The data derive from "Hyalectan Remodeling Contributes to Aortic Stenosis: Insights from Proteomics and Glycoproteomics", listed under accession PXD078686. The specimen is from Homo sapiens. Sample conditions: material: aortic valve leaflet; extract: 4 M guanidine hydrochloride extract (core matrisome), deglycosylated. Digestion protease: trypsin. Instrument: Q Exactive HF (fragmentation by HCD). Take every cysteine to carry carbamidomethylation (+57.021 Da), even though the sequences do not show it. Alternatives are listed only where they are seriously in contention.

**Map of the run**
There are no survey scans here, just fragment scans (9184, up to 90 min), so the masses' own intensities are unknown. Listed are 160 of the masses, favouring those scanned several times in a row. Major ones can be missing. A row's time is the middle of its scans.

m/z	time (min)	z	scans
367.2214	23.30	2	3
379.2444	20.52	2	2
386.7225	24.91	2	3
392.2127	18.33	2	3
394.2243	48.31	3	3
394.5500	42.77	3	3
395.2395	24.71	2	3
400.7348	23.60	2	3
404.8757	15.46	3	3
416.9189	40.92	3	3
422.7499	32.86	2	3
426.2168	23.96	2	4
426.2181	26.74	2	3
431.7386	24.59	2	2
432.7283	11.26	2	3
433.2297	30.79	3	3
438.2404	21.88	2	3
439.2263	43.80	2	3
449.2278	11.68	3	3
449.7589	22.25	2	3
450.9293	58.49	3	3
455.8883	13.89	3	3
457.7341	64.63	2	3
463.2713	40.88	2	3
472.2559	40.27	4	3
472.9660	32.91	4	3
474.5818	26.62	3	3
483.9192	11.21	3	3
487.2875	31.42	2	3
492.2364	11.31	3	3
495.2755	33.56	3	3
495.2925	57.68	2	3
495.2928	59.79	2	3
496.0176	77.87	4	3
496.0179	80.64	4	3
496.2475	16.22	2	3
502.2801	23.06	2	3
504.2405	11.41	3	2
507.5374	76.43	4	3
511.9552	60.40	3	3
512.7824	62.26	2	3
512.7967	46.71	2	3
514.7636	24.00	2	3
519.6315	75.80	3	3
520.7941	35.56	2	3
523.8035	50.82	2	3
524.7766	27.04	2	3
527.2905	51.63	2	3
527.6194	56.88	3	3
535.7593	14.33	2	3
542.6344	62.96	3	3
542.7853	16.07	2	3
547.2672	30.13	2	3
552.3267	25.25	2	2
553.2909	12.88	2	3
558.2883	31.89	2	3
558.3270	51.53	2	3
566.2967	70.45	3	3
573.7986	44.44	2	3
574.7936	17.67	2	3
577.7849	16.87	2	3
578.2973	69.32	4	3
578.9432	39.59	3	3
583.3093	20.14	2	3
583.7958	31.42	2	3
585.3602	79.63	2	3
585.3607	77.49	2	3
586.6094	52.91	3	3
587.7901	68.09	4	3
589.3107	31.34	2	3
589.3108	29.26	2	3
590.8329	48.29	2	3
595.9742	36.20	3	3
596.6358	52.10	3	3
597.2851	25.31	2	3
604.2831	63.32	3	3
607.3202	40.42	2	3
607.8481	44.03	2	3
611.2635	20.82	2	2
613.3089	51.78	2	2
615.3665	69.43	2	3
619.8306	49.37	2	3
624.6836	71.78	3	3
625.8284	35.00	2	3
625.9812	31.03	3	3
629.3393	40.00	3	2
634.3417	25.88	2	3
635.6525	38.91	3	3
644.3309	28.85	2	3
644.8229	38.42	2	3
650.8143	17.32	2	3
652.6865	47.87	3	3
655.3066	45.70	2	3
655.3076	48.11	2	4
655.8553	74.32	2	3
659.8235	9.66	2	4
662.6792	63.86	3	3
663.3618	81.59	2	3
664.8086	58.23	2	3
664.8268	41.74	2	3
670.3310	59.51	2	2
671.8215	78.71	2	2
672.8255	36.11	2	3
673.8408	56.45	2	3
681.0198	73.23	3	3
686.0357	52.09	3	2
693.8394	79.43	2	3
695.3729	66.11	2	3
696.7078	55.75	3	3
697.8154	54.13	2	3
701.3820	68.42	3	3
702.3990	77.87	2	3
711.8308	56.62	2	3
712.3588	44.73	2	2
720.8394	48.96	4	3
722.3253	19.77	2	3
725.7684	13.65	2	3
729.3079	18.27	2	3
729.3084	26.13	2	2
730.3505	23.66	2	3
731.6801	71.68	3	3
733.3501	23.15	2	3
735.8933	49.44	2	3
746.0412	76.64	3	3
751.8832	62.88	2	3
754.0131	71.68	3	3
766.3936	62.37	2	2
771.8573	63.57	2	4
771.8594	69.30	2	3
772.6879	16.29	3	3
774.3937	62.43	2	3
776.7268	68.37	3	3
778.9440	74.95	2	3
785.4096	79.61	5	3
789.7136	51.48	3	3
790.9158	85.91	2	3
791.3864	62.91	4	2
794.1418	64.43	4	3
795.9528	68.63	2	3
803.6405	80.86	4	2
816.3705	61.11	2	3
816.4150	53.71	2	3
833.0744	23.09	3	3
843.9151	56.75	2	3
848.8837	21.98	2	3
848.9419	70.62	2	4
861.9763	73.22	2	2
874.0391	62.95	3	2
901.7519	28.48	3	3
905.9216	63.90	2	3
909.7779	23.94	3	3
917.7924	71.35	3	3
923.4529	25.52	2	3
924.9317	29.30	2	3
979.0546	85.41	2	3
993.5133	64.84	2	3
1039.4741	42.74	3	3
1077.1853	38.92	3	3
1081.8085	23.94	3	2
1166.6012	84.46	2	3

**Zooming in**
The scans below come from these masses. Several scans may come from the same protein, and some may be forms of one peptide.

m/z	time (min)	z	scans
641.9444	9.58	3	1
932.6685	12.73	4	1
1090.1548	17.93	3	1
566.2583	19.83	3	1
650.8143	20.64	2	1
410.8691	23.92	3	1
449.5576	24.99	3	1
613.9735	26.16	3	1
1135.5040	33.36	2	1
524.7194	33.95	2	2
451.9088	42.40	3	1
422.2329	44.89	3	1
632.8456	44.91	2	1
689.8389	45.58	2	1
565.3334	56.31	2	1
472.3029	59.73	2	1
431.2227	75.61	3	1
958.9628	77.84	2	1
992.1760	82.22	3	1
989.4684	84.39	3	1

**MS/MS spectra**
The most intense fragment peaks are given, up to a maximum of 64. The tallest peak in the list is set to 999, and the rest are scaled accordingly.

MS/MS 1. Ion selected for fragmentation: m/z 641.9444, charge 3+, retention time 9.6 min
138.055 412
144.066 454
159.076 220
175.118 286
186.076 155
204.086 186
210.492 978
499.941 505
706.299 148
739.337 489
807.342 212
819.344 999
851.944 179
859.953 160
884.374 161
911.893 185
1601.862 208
Identified fragments: 175.118 is y1 | 706.299 is y6 | 807.342 is y7 | 739.337 is y13++ | 819.344 is y14++ | 911.893 is y16++ | 159.076 is b2
Proposed sequence: TGQCTCRPGVTGQACDR
Probability correct: 90%
Other contenders: none found

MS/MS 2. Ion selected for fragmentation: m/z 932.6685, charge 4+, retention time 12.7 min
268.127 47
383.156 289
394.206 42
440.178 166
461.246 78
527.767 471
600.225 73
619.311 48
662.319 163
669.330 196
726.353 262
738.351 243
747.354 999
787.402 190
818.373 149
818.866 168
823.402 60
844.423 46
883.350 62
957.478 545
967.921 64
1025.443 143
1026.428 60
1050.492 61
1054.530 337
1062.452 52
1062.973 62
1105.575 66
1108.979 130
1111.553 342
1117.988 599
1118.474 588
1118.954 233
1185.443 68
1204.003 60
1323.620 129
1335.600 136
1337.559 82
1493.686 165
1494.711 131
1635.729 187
Identified fragments: 461.246 is y4 | 619.311 is y6 | 787.402 is y8 | 394.206 is y8++ | 844.423 is y9 | 957.478 is y10 | 1054.530 is y11 | 527.767 is y11++ | 1111.553 is y12 | 1323.620 is y14 | 662.319 is y14++ | 1493.686 is y16 | 747.354 is y16++ | 669.330 is b7 | 726.353 is b8 | 823.402 is b9 | 1050.492 is b12 | 1335.600 is b15 | 1635.729 is b18 | 818.373 is b18++ | 967.921 is b21++ | 1025.443 is b22++ | 1117.988 is b24++ | 1337.559 is b29++ | 738.351 is y16-H2O++ | 1108.979 is b24-H2O++ | 268.127 is internal-GPP[Oxidation] | 383.156 is internal-P[Oxidation]GPD | 440.178 is internal-P[Oxidation]GPDG | 600.225 is internal-P[Oxidation]GEDGQ
Proposed sequence: VGDRGP[Oxidation]AGPP[Oxidation]GGP[Oxidation]GDKGDP[Oxidation]GEDGQP[Oxidation]GPDGPP[Oxidation]GPAGTTGQR
Probability correct: 35%
Other contenders: something unlisted (65%)

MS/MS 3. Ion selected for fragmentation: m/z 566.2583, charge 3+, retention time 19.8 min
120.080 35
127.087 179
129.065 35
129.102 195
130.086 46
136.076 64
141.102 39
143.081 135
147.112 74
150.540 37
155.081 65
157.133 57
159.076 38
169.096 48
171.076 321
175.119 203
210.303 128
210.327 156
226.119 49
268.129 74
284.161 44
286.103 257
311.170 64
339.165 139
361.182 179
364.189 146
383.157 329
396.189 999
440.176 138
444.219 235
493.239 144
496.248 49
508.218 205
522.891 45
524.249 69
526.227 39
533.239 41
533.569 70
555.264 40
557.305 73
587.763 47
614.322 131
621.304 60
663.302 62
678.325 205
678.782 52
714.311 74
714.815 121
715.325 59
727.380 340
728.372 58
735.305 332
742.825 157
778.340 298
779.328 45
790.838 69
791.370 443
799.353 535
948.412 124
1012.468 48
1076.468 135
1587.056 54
Identified fragments: 175.119 is y1 | 396.189 is y6++ | 339.165 is b3 | 791.370 is b8 | 311.170 is a3
Proposed sequence: [Gln->pyro-Glu]-QVQNGPSPDEMDIQR
Probability correct: 90%
Other contenders: none found

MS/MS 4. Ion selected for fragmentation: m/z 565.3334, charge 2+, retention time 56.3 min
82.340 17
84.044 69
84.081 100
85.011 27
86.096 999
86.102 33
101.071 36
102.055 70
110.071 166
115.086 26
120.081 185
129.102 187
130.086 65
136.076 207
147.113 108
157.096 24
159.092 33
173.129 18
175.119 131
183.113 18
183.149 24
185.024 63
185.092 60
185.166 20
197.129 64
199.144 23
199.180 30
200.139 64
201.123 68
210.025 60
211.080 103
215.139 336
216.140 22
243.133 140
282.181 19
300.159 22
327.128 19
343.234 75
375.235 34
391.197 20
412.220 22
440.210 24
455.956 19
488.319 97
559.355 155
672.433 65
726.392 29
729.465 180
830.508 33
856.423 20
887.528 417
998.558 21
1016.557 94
Identified fragments: 175.119 is y1 | 375.235 is y3 | 488.319 is y4 | 559.355 is y5 | 672.433 is y6 | 729.465 is y7 | 830.508 is y8 | 887.528 is y9 | 243.133 is b2 | 300.159 is b3 | 998.558 is y10-H2O | 440.210 is b5-H2O | 215.139 is a2 | 173.129 is internal-LS-CO | 183.113 is internal-LS-H2O | 201.123 is internal-LS | 84.044 is imm E-H2O | 86.096 is imm L/I | 102.055 is imm E
Proposed sequence: LEGTGLALSLR
Probability correct: 99%
Other contenders: none found

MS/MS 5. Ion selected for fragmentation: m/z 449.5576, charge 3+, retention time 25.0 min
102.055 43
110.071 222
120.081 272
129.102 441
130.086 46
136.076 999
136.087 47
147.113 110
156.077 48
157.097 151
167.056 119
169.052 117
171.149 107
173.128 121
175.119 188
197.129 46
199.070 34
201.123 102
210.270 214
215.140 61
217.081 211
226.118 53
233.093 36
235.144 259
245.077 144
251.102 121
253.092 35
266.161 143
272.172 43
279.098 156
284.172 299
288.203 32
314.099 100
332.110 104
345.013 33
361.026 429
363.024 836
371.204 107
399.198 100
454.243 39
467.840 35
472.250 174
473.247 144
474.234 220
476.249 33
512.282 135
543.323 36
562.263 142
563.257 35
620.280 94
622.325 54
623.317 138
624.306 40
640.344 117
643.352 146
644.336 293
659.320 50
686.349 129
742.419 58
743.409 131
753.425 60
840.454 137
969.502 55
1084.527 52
Identified fragments: 147.113 is y1 | 284.172 is y2 | 399.198 is y3 | 512.282 is y4 | 640.344 is y5 | 753.425 is y6 | 840.454 is y7 | 969.502 is y8 | 1084.527 is y9 | 624.306 is y10++ | 129.102 is y1-H2O | 130.086 is y1-NH3 | 266.161 is y2-H2O | 622.325 is y5-H2O | 623.317 is y5-NH3 | 476.249 is y8-H2O++ | 235.144 is a2 | 314.099 is internal-DES-H2O | 332.110 is internal-DES | 102.055 is imm E | 110.071 is imm H | 136.076 is imm Y
Proposed sequence: VYDESIQLDHK
Probability correct: 99%
Other contenders: none found

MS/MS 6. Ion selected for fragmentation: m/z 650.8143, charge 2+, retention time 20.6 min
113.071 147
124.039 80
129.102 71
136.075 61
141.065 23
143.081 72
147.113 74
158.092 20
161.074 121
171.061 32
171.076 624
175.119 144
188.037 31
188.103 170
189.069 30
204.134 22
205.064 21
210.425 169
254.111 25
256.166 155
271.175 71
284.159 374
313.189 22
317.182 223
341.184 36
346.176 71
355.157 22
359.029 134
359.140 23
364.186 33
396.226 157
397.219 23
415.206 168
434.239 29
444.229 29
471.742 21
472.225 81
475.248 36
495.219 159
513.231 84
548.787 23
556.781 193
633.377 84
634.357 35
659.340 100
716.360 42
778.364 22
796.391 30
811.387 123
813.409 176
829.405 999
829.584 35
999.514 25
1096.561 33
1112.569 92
Identified fragments: 147.113 is y1 | 204.134 is y2 | 317.182 is y3 | 475.248 is y5 | 659.340 is y7 | 716.360 is y8 | 829.405 is y9 | 415.206 is y9++ | 471.742 is y10++ | 999.514 is y11 | 1112.569 is y12 | 556.781 is y12++ | 189.069 is b2 | 359.140 is b4 | 472.225 is b5 | 129.102 is y1-H2O | 811.387 is y9-H2O | 171.061 is b2-H2O | 161.074 is a2 | 444.229 is a5 | 143.081 is internal-P[Oxidation]G-CO | 171.076 is internal-P[Oxidation]G | 284.159 is internal-P[Oxidation]GL | 341.184 is internal-GLP[Oxidation]G | 513.231 is internal-P[Oxidation]GP[Oxidation]AGT
Proposed sequence: GMP[Oxidation]GLP[Oxidation]GP[Oxidation]AGTP[Oxidation]GK
Probability correct: 70%
Other contenders: something unlisted (30%)

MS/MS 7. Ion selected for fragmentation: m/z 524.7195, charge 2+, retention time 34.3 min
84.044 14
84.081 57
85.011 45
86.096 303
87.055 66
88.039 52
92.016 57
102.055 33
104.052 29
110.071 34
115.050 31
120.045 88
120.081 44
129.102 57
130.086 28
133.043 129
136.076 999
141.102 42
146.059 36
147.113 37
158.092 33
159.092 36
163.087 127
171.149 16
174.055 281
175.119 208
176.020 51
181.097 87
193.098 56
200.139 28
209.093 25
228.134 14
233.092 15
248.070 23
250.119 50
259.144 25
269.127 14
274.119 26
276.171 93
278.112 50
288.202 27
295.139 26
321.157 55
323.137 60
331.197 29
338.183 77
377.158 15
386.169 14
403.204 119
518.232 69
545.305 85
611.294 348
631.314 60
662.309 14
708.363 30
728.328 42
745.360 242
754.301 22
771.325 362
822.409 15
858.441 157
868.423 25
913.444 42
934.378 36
Identified fragments: 175.119 is y1 | 338.183 is y2 | 611.294 is y4 | 771.325 is y5 | 386.169 is y5++ | 934.378 is y6 | 115.050 is b2 | 278.112 is b3 | 158.092 is y1-NH3 | 321.157 is y2-NH3 | 754.301 is y5-NH3 | 377.158 is y5-H2O++ | 87.055 is a2 | 250.119 is a3 | 248.070 is internal-CS | 274.119 is internal-SW | 133.043 is imm C(cam) | 136.076 is imm Y | 159.092 is imm W
Proposed sequence: GGYCSWYR
Probability correct: 99%
Other contenders: none found

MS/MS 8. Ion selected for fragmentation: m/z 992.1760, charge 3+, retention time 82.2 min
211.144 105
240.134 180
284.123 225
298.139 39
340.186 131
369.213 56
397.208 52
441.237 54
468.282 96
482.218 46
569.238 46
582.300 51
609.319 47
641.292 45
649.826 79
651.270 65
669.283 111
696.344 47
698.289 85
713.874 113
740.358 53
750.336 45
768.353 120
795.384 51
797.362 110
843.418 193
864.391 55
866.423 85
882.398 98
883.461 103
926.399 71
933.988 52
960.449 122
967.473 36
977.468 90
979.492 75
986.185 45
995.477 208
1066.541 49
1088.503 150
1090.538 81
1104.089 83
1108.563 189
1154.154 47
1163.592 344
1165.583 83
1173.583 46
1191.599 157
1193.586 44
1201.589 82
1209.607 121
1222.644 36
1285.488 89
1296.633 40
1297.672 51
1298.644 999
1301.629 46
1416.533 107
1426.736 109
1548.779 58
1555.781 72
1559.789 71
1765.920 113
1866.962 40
Identified fragments: 482.218 is y3 | 696.344 is y5 | 843.418 is y6 | 1296.633 is y10 | 669.283 is b6 | 768.353 is b7 | 882.398 is b8 | 995.477 is b9 | 1108.563 is b10 | 1209.607 is b11 | 1548.779 is b14 | 298.139 is b3-H2O | 651.270 is b6-H2O | 750.336 is b7-H2O | 864.391 is b8-H2O | 977.468 is b9-H2O | 1090.538 is b10-H2O | 1191.599 is b11-H2O | 641.292 is a6 | 740.358 is a7 | 340.186 is internal-PLE | 441.237 is internal-TPLE | 468.282 is internal-PLEK
Proposed sequence: ESVTDHVNLITPLEKPLQN[Deamidated]FTLCFR picked at isotope +2
Probability correct: 80%
Other contenders: ESVTDHVNLITPLEKPLQ[Deamidated]NFTLCFR picked at isotope +2 (10%)

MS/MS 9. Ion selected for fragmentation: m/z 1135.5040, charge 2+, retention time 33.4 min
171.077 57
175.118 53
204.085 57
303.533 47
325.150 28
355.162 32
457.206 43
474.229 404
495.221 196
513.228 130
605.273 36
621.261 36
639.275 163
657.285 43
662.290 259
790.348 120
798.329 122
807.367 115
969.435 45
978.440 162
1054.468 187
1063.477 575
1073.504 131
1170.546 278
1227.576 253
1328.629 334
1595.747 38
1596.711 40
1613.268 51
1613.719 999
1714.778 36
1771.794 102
Identified fragments: 175.118 is y1 | 474.229 is y4 | 605.273 is y5 | 662.290 is y6 | 790.348 is y7 | 1073.504 is y10 | 1170.546 is y11 | 1227.576 is y12 | 1328.629 is y13 | 1613.719 is y16 | 807.367 is y16++ | 1714.778 is y17 | 1771.794 is y18 | 978.440 is y20++ | 1063.477 is y22++ | 657.285 is b8 | 457.206 is y4-NH3 | 1596.711 is y16-NH3 | 969.435 is y20-H2O++ | 1054.468 is y22-H2O++ | 639.275 is b8-H2O | 171.077 is internal-P[Oxidation]G | 325.150 is internal-GPP[Oxidation]G | 355.162 is internal-SP[Oxidation]GP | 513.228 is internal-P[Oxidation]GPSGT
Proposed sequence: GSP[Oxidation]GPSGTP[Oxidation]GDTGPP[Oxidation]GLQGMP[Oxidation]GER
Probability correct: 70%
Other contenders: something unlisted (30%)

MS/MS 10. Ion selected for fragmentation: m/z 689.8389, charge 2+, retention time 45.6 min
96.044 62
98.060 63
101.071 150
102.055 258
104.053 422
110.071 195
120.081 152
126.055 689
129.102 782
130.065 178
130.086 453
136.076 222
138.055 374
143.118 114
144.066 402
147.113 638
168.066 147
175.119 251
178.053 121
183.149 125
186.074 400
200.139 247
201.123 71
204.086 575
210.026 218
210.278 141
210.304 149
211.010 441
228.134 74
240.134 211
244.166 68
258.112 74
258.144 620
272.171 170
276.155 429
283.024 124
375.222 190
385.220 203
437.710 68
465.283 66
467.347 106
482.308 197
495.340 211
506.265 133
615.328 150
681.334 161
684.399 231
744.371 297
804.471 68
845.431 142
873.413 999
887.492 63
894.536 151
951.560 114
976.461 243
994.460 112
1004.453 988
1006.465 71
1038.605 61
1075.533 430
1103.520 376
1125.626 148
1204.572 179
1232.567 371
Identified fragments: 147.113 is y1 | 276.155 is y2 | 375.222 is y3 | 506.265 is y4 | 994.460 is y8 | 385.220 is b3 | 615.328 is b5 | 744.371 is b6 | 873.413 is b7 | 1004.453 is b8 | 1103.520 is b9 | 1232.567 is b10 | 129.102 is y1-H2O | 130.086 is y1-NH3 | 258.144 is y2-H2O | 976.461 is a8 | 1075.533 is a9 | 1204.572 is a10 | 102.055 is imm E | 104.053 is imm M
Proposed sequence: RLDVMEEMVEK
Probability correct: 99%
Other contenders: none found

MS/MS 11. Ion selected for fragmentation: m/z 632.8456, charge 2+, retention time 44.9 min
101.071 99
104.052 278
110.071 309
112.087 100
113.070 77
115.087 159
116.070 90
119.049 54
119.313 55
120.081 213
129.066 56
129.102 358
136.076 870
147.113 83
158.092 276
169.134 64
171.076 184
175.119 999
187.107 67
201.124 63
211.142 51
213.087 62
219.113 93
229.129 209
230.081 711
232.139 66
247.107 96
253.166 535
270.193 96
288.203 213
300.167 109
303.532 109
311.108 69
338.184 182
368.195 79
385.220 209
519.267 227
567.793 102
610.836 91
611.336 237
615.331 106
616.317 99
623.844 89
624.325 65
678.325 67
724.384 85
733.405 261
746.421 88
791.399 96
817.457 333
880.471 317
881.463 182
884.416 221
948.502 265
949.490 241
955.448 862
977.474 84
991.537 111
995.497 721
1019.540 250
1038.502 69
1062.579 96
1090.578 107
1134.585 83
Identified fragments: 175.119 is y1 | 519.267 is y5 | 733.405 is y7 | 880.471 is y8 | 995.497 is y9 | 270.193 is b2 | 385.220 is b3 | 746.421 is b6 | 817.457 is b7 | 948.502 is b8 | 1019.540 is b9 | 1090.578 is b10 | 158.092 is y1-NH3 | 229.129 is y2-NH3 | 300.167 is y3-NH3 | 1134.585 is y10-NH3 | 567.793 is y10-NH3++ | 253.166 is b2-NH3 | 368.195 is b3-NH3 | 615.331 is b5-H2O | 616.317 is b5-NH3 | 991.537 is a9 | 1062.579 is a10 | 623.844 is p-H2O++ | 104.052 is imm M | 112.087 is imm R-NH3 | 120.081 is imm F
Proposed sequence: LRDFTLAMAAR
Probability correct: 99%
Other contenders: none found

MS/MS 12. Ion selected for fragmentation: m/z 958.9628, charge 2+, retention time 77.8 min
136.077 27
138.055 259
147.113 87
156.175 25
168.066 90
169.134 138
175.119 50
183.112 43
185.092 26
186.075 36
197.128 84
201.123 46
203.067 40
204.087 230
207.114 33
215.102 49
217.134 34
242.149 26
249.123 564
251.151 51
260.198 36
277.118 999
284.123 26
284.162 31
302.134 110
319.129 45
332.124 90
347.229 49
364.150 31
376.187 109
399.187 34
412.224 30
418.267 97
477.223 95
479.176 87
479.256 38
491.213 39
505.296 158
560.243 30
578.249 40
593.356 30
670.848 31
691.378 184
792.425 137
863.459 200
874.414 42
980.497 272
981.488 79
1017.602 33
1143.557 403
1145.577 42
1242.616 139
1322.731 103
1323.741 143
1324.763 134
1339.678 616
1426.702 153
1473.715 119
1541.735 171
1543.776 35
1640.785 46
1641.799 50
Identified fragments: 147.113 is y1 | 260.198 is y2 | 347.229 is y3 | 418.267 is y4 | 505.296 is y5 | 691.378 is y6 | 792.425 is y7 | 863.459 is y8 | 277.118 is b2 | 376.187 is b3 | 491.213 is b4 | 578.249 is b5 | 560.243 is b5-H2O | 249.123 is a2 | 284.123 is internal-VDS-H2O | 284.162 is internal-SPV | 302.134 is internal-VDS | 399.187 is internal-VDSP | 136.077 is imm Y
Proposed sequence: FEVDSPVYN[Deamidated]ATWSASLK picked at isotope +2
Probability correct: 90%
Other contenders: none found

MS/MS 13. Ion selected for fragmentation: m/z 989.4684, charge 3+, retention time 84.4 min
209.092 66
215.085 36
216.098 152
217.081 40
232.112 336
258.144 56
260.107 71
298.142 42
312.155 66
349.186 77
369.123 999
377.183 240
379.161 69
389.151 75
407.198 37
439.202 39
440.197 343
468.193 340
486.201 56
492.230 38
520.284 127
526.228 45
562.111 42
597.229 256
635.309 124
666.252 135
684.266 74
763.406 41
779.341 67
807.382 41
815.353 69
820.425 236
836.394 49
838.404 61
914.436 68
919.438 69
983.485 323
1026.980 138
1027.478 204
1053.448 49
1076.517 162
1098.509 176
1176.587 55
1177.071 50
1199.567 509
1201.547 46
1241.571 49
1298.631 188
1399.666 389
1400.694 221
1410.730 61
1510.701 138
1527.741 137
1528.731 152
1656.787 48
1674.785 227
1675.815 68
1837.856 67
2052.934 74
Identified fragments: 407.198 is y3 | 520.284 is y4 | 635.309 is y5 | 763.406 is y6 | 820.425 is y7 | 983.485 is y8 | 1098.509 is y9 | 1199.567 is y10 | 1298.631 is y11 | 1399.666 is y12 | 1527.741 is y13 | 1674.785 is y14 | 1837.856 is y15 | 919.438 is y15++ | 2052.934 is y17 | 1026.980 is y17++ | 1076.517 is y18++ | 1176.587 is y20++ | 486.201 is b4 | 815.353 is b7 | 914.436 is b8 | 258.144 is y2-H2O | 1510.701 is y13-NH3 | 1656.787 is y14-H2O | 209.092 is b2-H2O | 369.123 is b3-H2O | 468.193 is b4-H2O | 597.229 is b5-H2O | 684.266 is b6-H2O | 216.098 is internal-SQ | 217.081 is internal-ES | 232.112 is internal-CV-CO | 260.107 is internal-CV | 349.186 is internal-YGK | 377.183 is internal-FQT | 379.161 is internal-SQY | 389.151 is internal-CVE | 526.228 is internal-SQYF | 1027.478 is y17++ iso1 | 1528.731 is y13 iso1
Proposed sequence: EPCVESLVSQYFQTVTDYGKDLMEK
Probability correct: 99%
Other contenders: none found

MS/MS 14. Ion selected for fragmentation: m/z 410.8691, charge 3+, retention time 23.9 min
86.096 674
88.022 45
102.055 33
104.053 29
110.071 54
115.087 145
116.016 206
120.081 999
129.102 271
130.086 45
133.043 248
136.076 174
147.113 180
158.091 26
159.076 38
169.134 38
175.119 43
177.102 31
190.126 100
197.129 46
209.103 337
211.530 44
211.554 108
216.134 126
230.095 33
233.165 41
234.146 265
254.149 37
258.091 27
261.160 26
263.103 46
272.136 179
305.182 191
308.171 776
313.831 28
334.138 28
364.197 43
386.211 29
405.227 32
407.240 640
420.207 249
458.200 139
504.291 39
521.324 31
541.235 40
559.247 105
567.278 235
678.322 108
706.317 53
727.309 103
Identified fragments: 147.113 is y1 | 234.146 is y2 | 305.182 is y3 | 420.207 is y4 | 567.278 is y5 | 727.309 is y6 | 209.103 is b2 | 308.171 is b3 | 407.240 is b4 | 504.291 is b5 | 129.102 is y1-H2O | 130.086 is y1-NH3 | 216.134 is y2-H2O | 159.076 is internal-AS | 169.134 is internal-VP-CO | 197.129 is internal-VP | 230.095 is internal-PC-CO | 258.091 is internal-PC | 263.103 is internal-FD | 334.138 is internal-FDA | 110.071 is imm H | 120.081 is imm F | 133.043 is imm C(cam)
Proposed sequence: AHVVPCFDASK
Probability correct: 99%
Other contenders: none found

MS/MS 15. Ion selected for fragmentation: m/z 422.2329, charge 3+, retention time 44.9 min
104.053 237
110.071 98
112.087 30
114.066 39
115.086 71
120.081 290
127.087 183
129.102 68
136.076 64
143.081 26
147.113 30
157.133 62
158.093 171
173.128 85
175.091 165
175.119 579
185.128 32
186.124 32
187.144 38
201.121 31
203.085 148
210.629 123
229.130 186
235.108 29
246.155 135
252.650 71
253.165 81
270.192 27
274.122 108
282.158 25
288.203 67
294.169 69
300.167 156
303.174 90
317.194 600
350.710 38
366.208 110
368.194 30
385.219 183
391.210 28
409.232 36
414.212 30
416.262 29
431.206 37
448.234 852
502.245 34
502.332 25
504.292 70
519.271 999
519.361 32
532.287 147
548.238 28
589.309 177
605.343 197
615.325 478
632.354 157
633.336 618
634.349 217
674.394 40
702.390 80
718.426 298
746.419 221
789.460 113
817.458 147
The same neutral mass as scan 11, in a different charge state and at about the same time. The peaks in common include scan 11's b2, b3, b6, b7, y1 and y5.
Identified fragments: 175.119 is y1 | 246.155 is y2 | 317.194 is y3 | 448.234 is y4 | 519.271 is y5 | 632.354 is y6 | 270.192 is b2 | 385.219 is b3 | 532.287 is b4 | 633.336 is b5 | 746.419 is b6 | 817.458 is b7 | 409.232 is b7++ | 158.093 is y1-NH3 | 229.130 is y2-NH3 | 300.167 is y3-NH3 | 431.206 is y4-NH3 | 502.245 is y5-NH3 | 253.165 is b2-NH3 | 127.087 is b2-NH3++ | 368.194 is b3-NH3 | 615.325 is b5-H2O | 504.292 is a4 | 605.343 is a5 | 718.426 is a6 | 789.460 is a7 | 115.086 is internal-AA-CO | 143.081 is internal-AA | 157.133 is internal-LA-CO | 175.091 is internal-AM-CO | 185.128 is internal-LA | 203.085 is internal-AM | 274.122 is internal-AMA | 104.053 is imm M | 112.087 is imm R-NH3 | 120.081 is imm F
Proposed sequence: LRDFTLAMAAR
Probability correct: 99%
Other contenders: none found

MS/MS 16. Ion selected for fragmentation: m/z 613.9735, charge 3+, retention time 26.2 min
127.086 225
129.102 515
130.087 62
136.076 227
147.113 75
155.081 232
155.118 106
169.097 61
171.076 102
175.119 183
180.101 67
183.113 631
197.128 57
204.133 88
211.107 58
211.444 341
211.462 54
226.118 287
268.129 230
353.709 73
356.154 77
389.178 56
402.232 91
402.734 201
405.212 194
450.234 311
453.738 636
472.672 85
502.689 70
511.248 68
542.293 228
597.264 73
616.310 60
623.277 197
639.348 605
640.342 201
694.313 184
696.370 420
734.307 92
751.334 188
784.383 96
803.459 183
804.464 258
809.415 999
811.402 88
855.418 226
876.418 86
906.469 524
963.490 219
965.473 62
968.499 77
Identified fragments: 147.113 is y1 | 204.133 is y2 | 542.293 is y6 | 639.348 is y7 | 696.370 is y8 | 809.415 is y9 | 405.212 is y9++ | 906.469 is y10 | 453.738 is y10++ | 963.490 is y11 | 616.310 is y14++ | 130.087 is y1-NH3 | 129.102 is a2 | 127.086 is internal-GP-CO | 155.081 is internal-GP | 171.076 is internal-P[Oxidation]G | 183.113 is internal-PP[Oxidation]-CO | 211.107 is internal-PP[Oxidation] | 268.129 is internal-GPP[Oxidation] | 356.154 is internal-PGSN
Proposed sequence: VGPPGSNGNPGPP[Oxidation]GPPGPSGK
Probability correct: 40%
Other contenders: something unlisted (60%)

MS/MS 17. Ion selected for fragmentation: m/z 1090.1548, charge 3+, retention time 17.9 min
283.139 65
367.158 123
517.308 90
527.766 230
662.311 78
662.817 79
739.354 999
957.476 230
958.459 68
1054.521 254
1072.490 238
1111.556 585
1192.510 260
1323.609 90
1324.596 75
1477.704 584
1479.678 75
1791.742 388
Identified fragments: 957.476 is y10 | 1054.521 is y11 | 527.766 is y11++ | 1111.556 is y12 | 1323.609 is y14 | 662.311 is y14++ | 1477.704 is y16 | 739.354 is y16++ | 283.139 is b4 | 1192.510 is b14 | 1791.742 is b20 | 367.158 is internal-PGPD | 662.817 is y14++ iso1
Proposed sequence: GPAGPP[Oxidation]GGP[Oxidation]GDKGDP[Oxidation]GEDGQPGPDGPP[Oxidation]GPAGTTGQR
Probability correct: 35%
Other contenders: something unlisted (65%)

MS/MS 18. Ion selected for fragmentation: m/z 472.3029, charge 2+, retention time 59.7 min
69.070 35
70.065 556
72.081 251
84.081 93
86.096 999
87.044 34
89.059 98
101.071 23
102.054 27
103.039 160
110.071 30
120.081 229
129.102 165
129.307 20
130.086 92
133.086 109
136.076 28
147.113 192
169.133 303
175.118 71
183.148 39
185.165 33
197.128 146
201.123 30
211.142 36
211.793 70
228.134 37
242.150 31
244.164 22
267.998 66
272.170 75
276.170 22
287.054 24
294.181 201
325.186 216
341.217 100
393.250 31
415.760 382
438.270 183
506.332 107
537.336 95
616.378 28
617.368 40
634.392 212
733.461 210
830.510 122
Identified fragments: 147.113 is y1 | 294.181 is y2 | 393.250 is y3 | 506.332 is y4 | 634.392 is y5 | 733.461 is y6 | 830.510 is y7 | 415.760 is y7++ | 211.142 is b2 | 438.270 is b4 | 129.102 is y1-H2O | 130.086 is y1-NH3 | 276.170 is y2-H2O | 617.368 is y5-NH3 | 183.148 is a2 | 169.133 is internal-PV-CO | 197.128 is internal-PV | 228.134 is internal-VQ | 242.150 is internal-QL | 325.186 is internal-PVQ | 341.217 is internal-VQL | 537.336 is internal-PVQLV | 70.065 is imm P | 72.081 is imm V | 84.081 is imm K-NH3 | 86.096 is imm L/I | 101.071 is imm Q | 120.081 is imm F
Proposed sequence: IPVQLVFK
Probability correct: 99%
Other contenders: none found

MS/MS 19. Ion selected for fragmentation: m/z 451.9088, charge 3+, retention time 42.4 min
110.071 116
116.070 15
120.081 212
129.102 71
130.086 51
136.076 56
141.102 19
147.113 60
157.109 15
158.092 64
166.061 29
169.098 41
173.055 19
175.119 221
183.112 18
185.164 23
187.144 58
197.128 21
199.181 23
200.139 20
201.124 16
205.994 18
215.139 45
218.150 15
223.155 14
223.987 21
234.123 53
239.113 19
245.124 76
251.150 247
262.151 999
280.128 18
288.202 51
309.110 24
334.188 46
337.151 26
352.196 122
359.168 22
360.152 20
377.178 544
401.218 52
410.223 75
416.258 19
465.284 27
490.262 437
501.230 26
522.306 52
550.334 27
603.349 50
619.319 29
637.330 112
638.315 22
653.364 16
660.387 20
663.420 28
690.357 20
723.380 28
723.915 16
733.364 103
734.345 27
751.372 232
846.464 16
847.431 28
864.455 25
Identified fragments: 175.119 is y1 | 262.151 is y2 | 377.178 is y3 | 490.262 is y4 | 603.349 is y5 | 251.150 is b2 | 352.196 is b3 | 465.284 is b4 | 522.306 is b5 | 637.330 is b6 | 751.372 is b7 | 864.455 is b8 | 157.109 is y1-H2O | 158.092 is y1-NH3 | 245.124 is y2-NH3 | 359.168 is y3-H2O | 360.152 is y3-NH3 | 334.188 is b3-H2O | 619.319 is b6-H2O | 733.364 is b7-H2O | 734.345 is b7-NH3 | 847.431 is b8-NH3 | 223.155 is a2 | 723.380 is a7 | 173.055 is internal-GD | 187.144 is internal-TL-CO | 197.128 is internal-TL-H2O | 215.139 is internal-TL | 239.113 is internal-HT | 110.071 is imm H
Proposed sequence: LHTLGDNLLDSR
Probability correct: 99%
Other contenders: none found

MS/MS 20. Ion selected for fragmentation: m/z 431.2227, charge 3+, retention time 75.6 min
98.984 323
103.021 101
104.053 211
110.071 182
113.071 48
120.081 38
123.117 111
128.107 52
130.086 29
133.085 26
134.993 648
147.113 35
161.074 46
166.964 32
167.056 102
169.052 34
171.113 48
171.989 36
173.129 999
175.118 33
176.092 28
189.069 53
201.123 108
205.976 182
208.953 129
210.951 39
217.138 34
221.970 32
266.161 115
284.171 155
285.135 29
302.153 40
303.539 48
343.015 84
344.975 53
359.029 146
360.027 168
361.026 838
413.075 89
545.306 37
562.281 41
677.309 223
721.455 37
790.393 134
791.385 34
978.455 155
Identified fragments: 147.113 is y1 | 284.171 is y2 | 562.281 is y4 | 677.309 is y5 | 790.393 is y6 | 978.455 is y8 | 201.123 is b2 | 130.086 is y1-NH3 | 266.161 is y2-H2O | 173.129 is a2 | 302.153 is internal-IGM | 104.053 is imm M | 110.071 is imm H | 120.081 is imm F
Proposed sequence: SIIGMIDMFHK
Probability correct: 99%
Other contenders: none found

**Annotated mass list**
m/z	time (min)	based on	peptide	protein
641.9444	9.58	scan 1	TGQCTCRPGVTGQACDR	LAMC3
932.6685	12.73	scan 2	VGDRGP[Oxidation]AGPP[Oxidation]GGP[Oxidation]GDKGDP[Oxidation]GEDGQP[Oxidation]GPDGPP[Oxidation]GPAGTTGQR (only a guess)	COL5A2, if the peptide is right
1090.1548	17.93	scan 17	GPAGPP[Oxidation]GGP[Oxidation]GDKGDP[Oxidation]GEDGQPGPDGPP[Oxidation]GPAGTTGQR (only a guess)	COL5A2, if the peptide is right
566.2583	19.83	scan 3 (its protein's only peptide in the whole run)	[Gln->pyro-Glu]-QVQNGPSPDEMDIQR	EVL (rests on one peptide)
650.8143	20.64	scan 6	GMP[Oxidation]GLP[Oxidation]GP[Oxidation]AGTP[Oxidation]GK (uncertain)	COL5A2, if the peptide is right
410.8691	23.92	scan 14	AHVVPCFDASK	FLNA
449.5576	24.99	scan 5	VYDESIQLDHK	LRP1
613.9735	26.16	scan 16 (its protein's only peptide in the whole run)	VGPPGSNGNPGPP[Oxidation]GPPGPSGK (only a guess)	COL2A1, if the peptide is right (rests on one peptide)
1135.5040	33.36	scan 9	GSP[Oxidation]GPSGTP[Oxidation]GDTGPP[Oxidation]GLQGMP[Oxidation]GER (uncertain)	COL5A2, if the peptide is right
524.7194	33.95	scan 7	GGYCSWYR	TIMP3
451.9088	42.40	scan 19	LHTLGDNLLDSR	LAMB1
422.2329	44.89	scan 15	LRDFTLAMAAR	OLFML3
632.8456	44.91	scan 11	LRDFTLAMAAR	OLFML3
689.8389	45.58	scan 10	RLDVMEEMVEK	PLAC9
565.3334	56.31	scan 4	LEGTGLALSLR	LAMC3
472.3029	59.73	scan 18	IPVQLVFK	CD109
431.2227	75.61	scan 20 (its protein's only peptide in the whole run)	SIIGMIDMFHK	S100A7 (or a close relative) (rests on one peptide)
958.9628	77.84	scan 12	FEVDSPVYN[Deamidated]ATWSASLK picked at isotope +2	APOB
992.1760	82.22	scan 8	ESVTDHVNLITPLEKPLQN[Deamidated]FTLCFR picked at isotope +2 (uncertain)	APCS
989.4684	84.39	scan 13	EPCVESLVSQYFQTVTDYGKDLMEK	APOA2

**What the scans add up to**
- Scans 1 and 4: 2 peptides of Laminin subunit gamma-3 (LAMC3, Q9Y6N6). These scans cover residues 577-587 and 933-949 of its 1575 residues.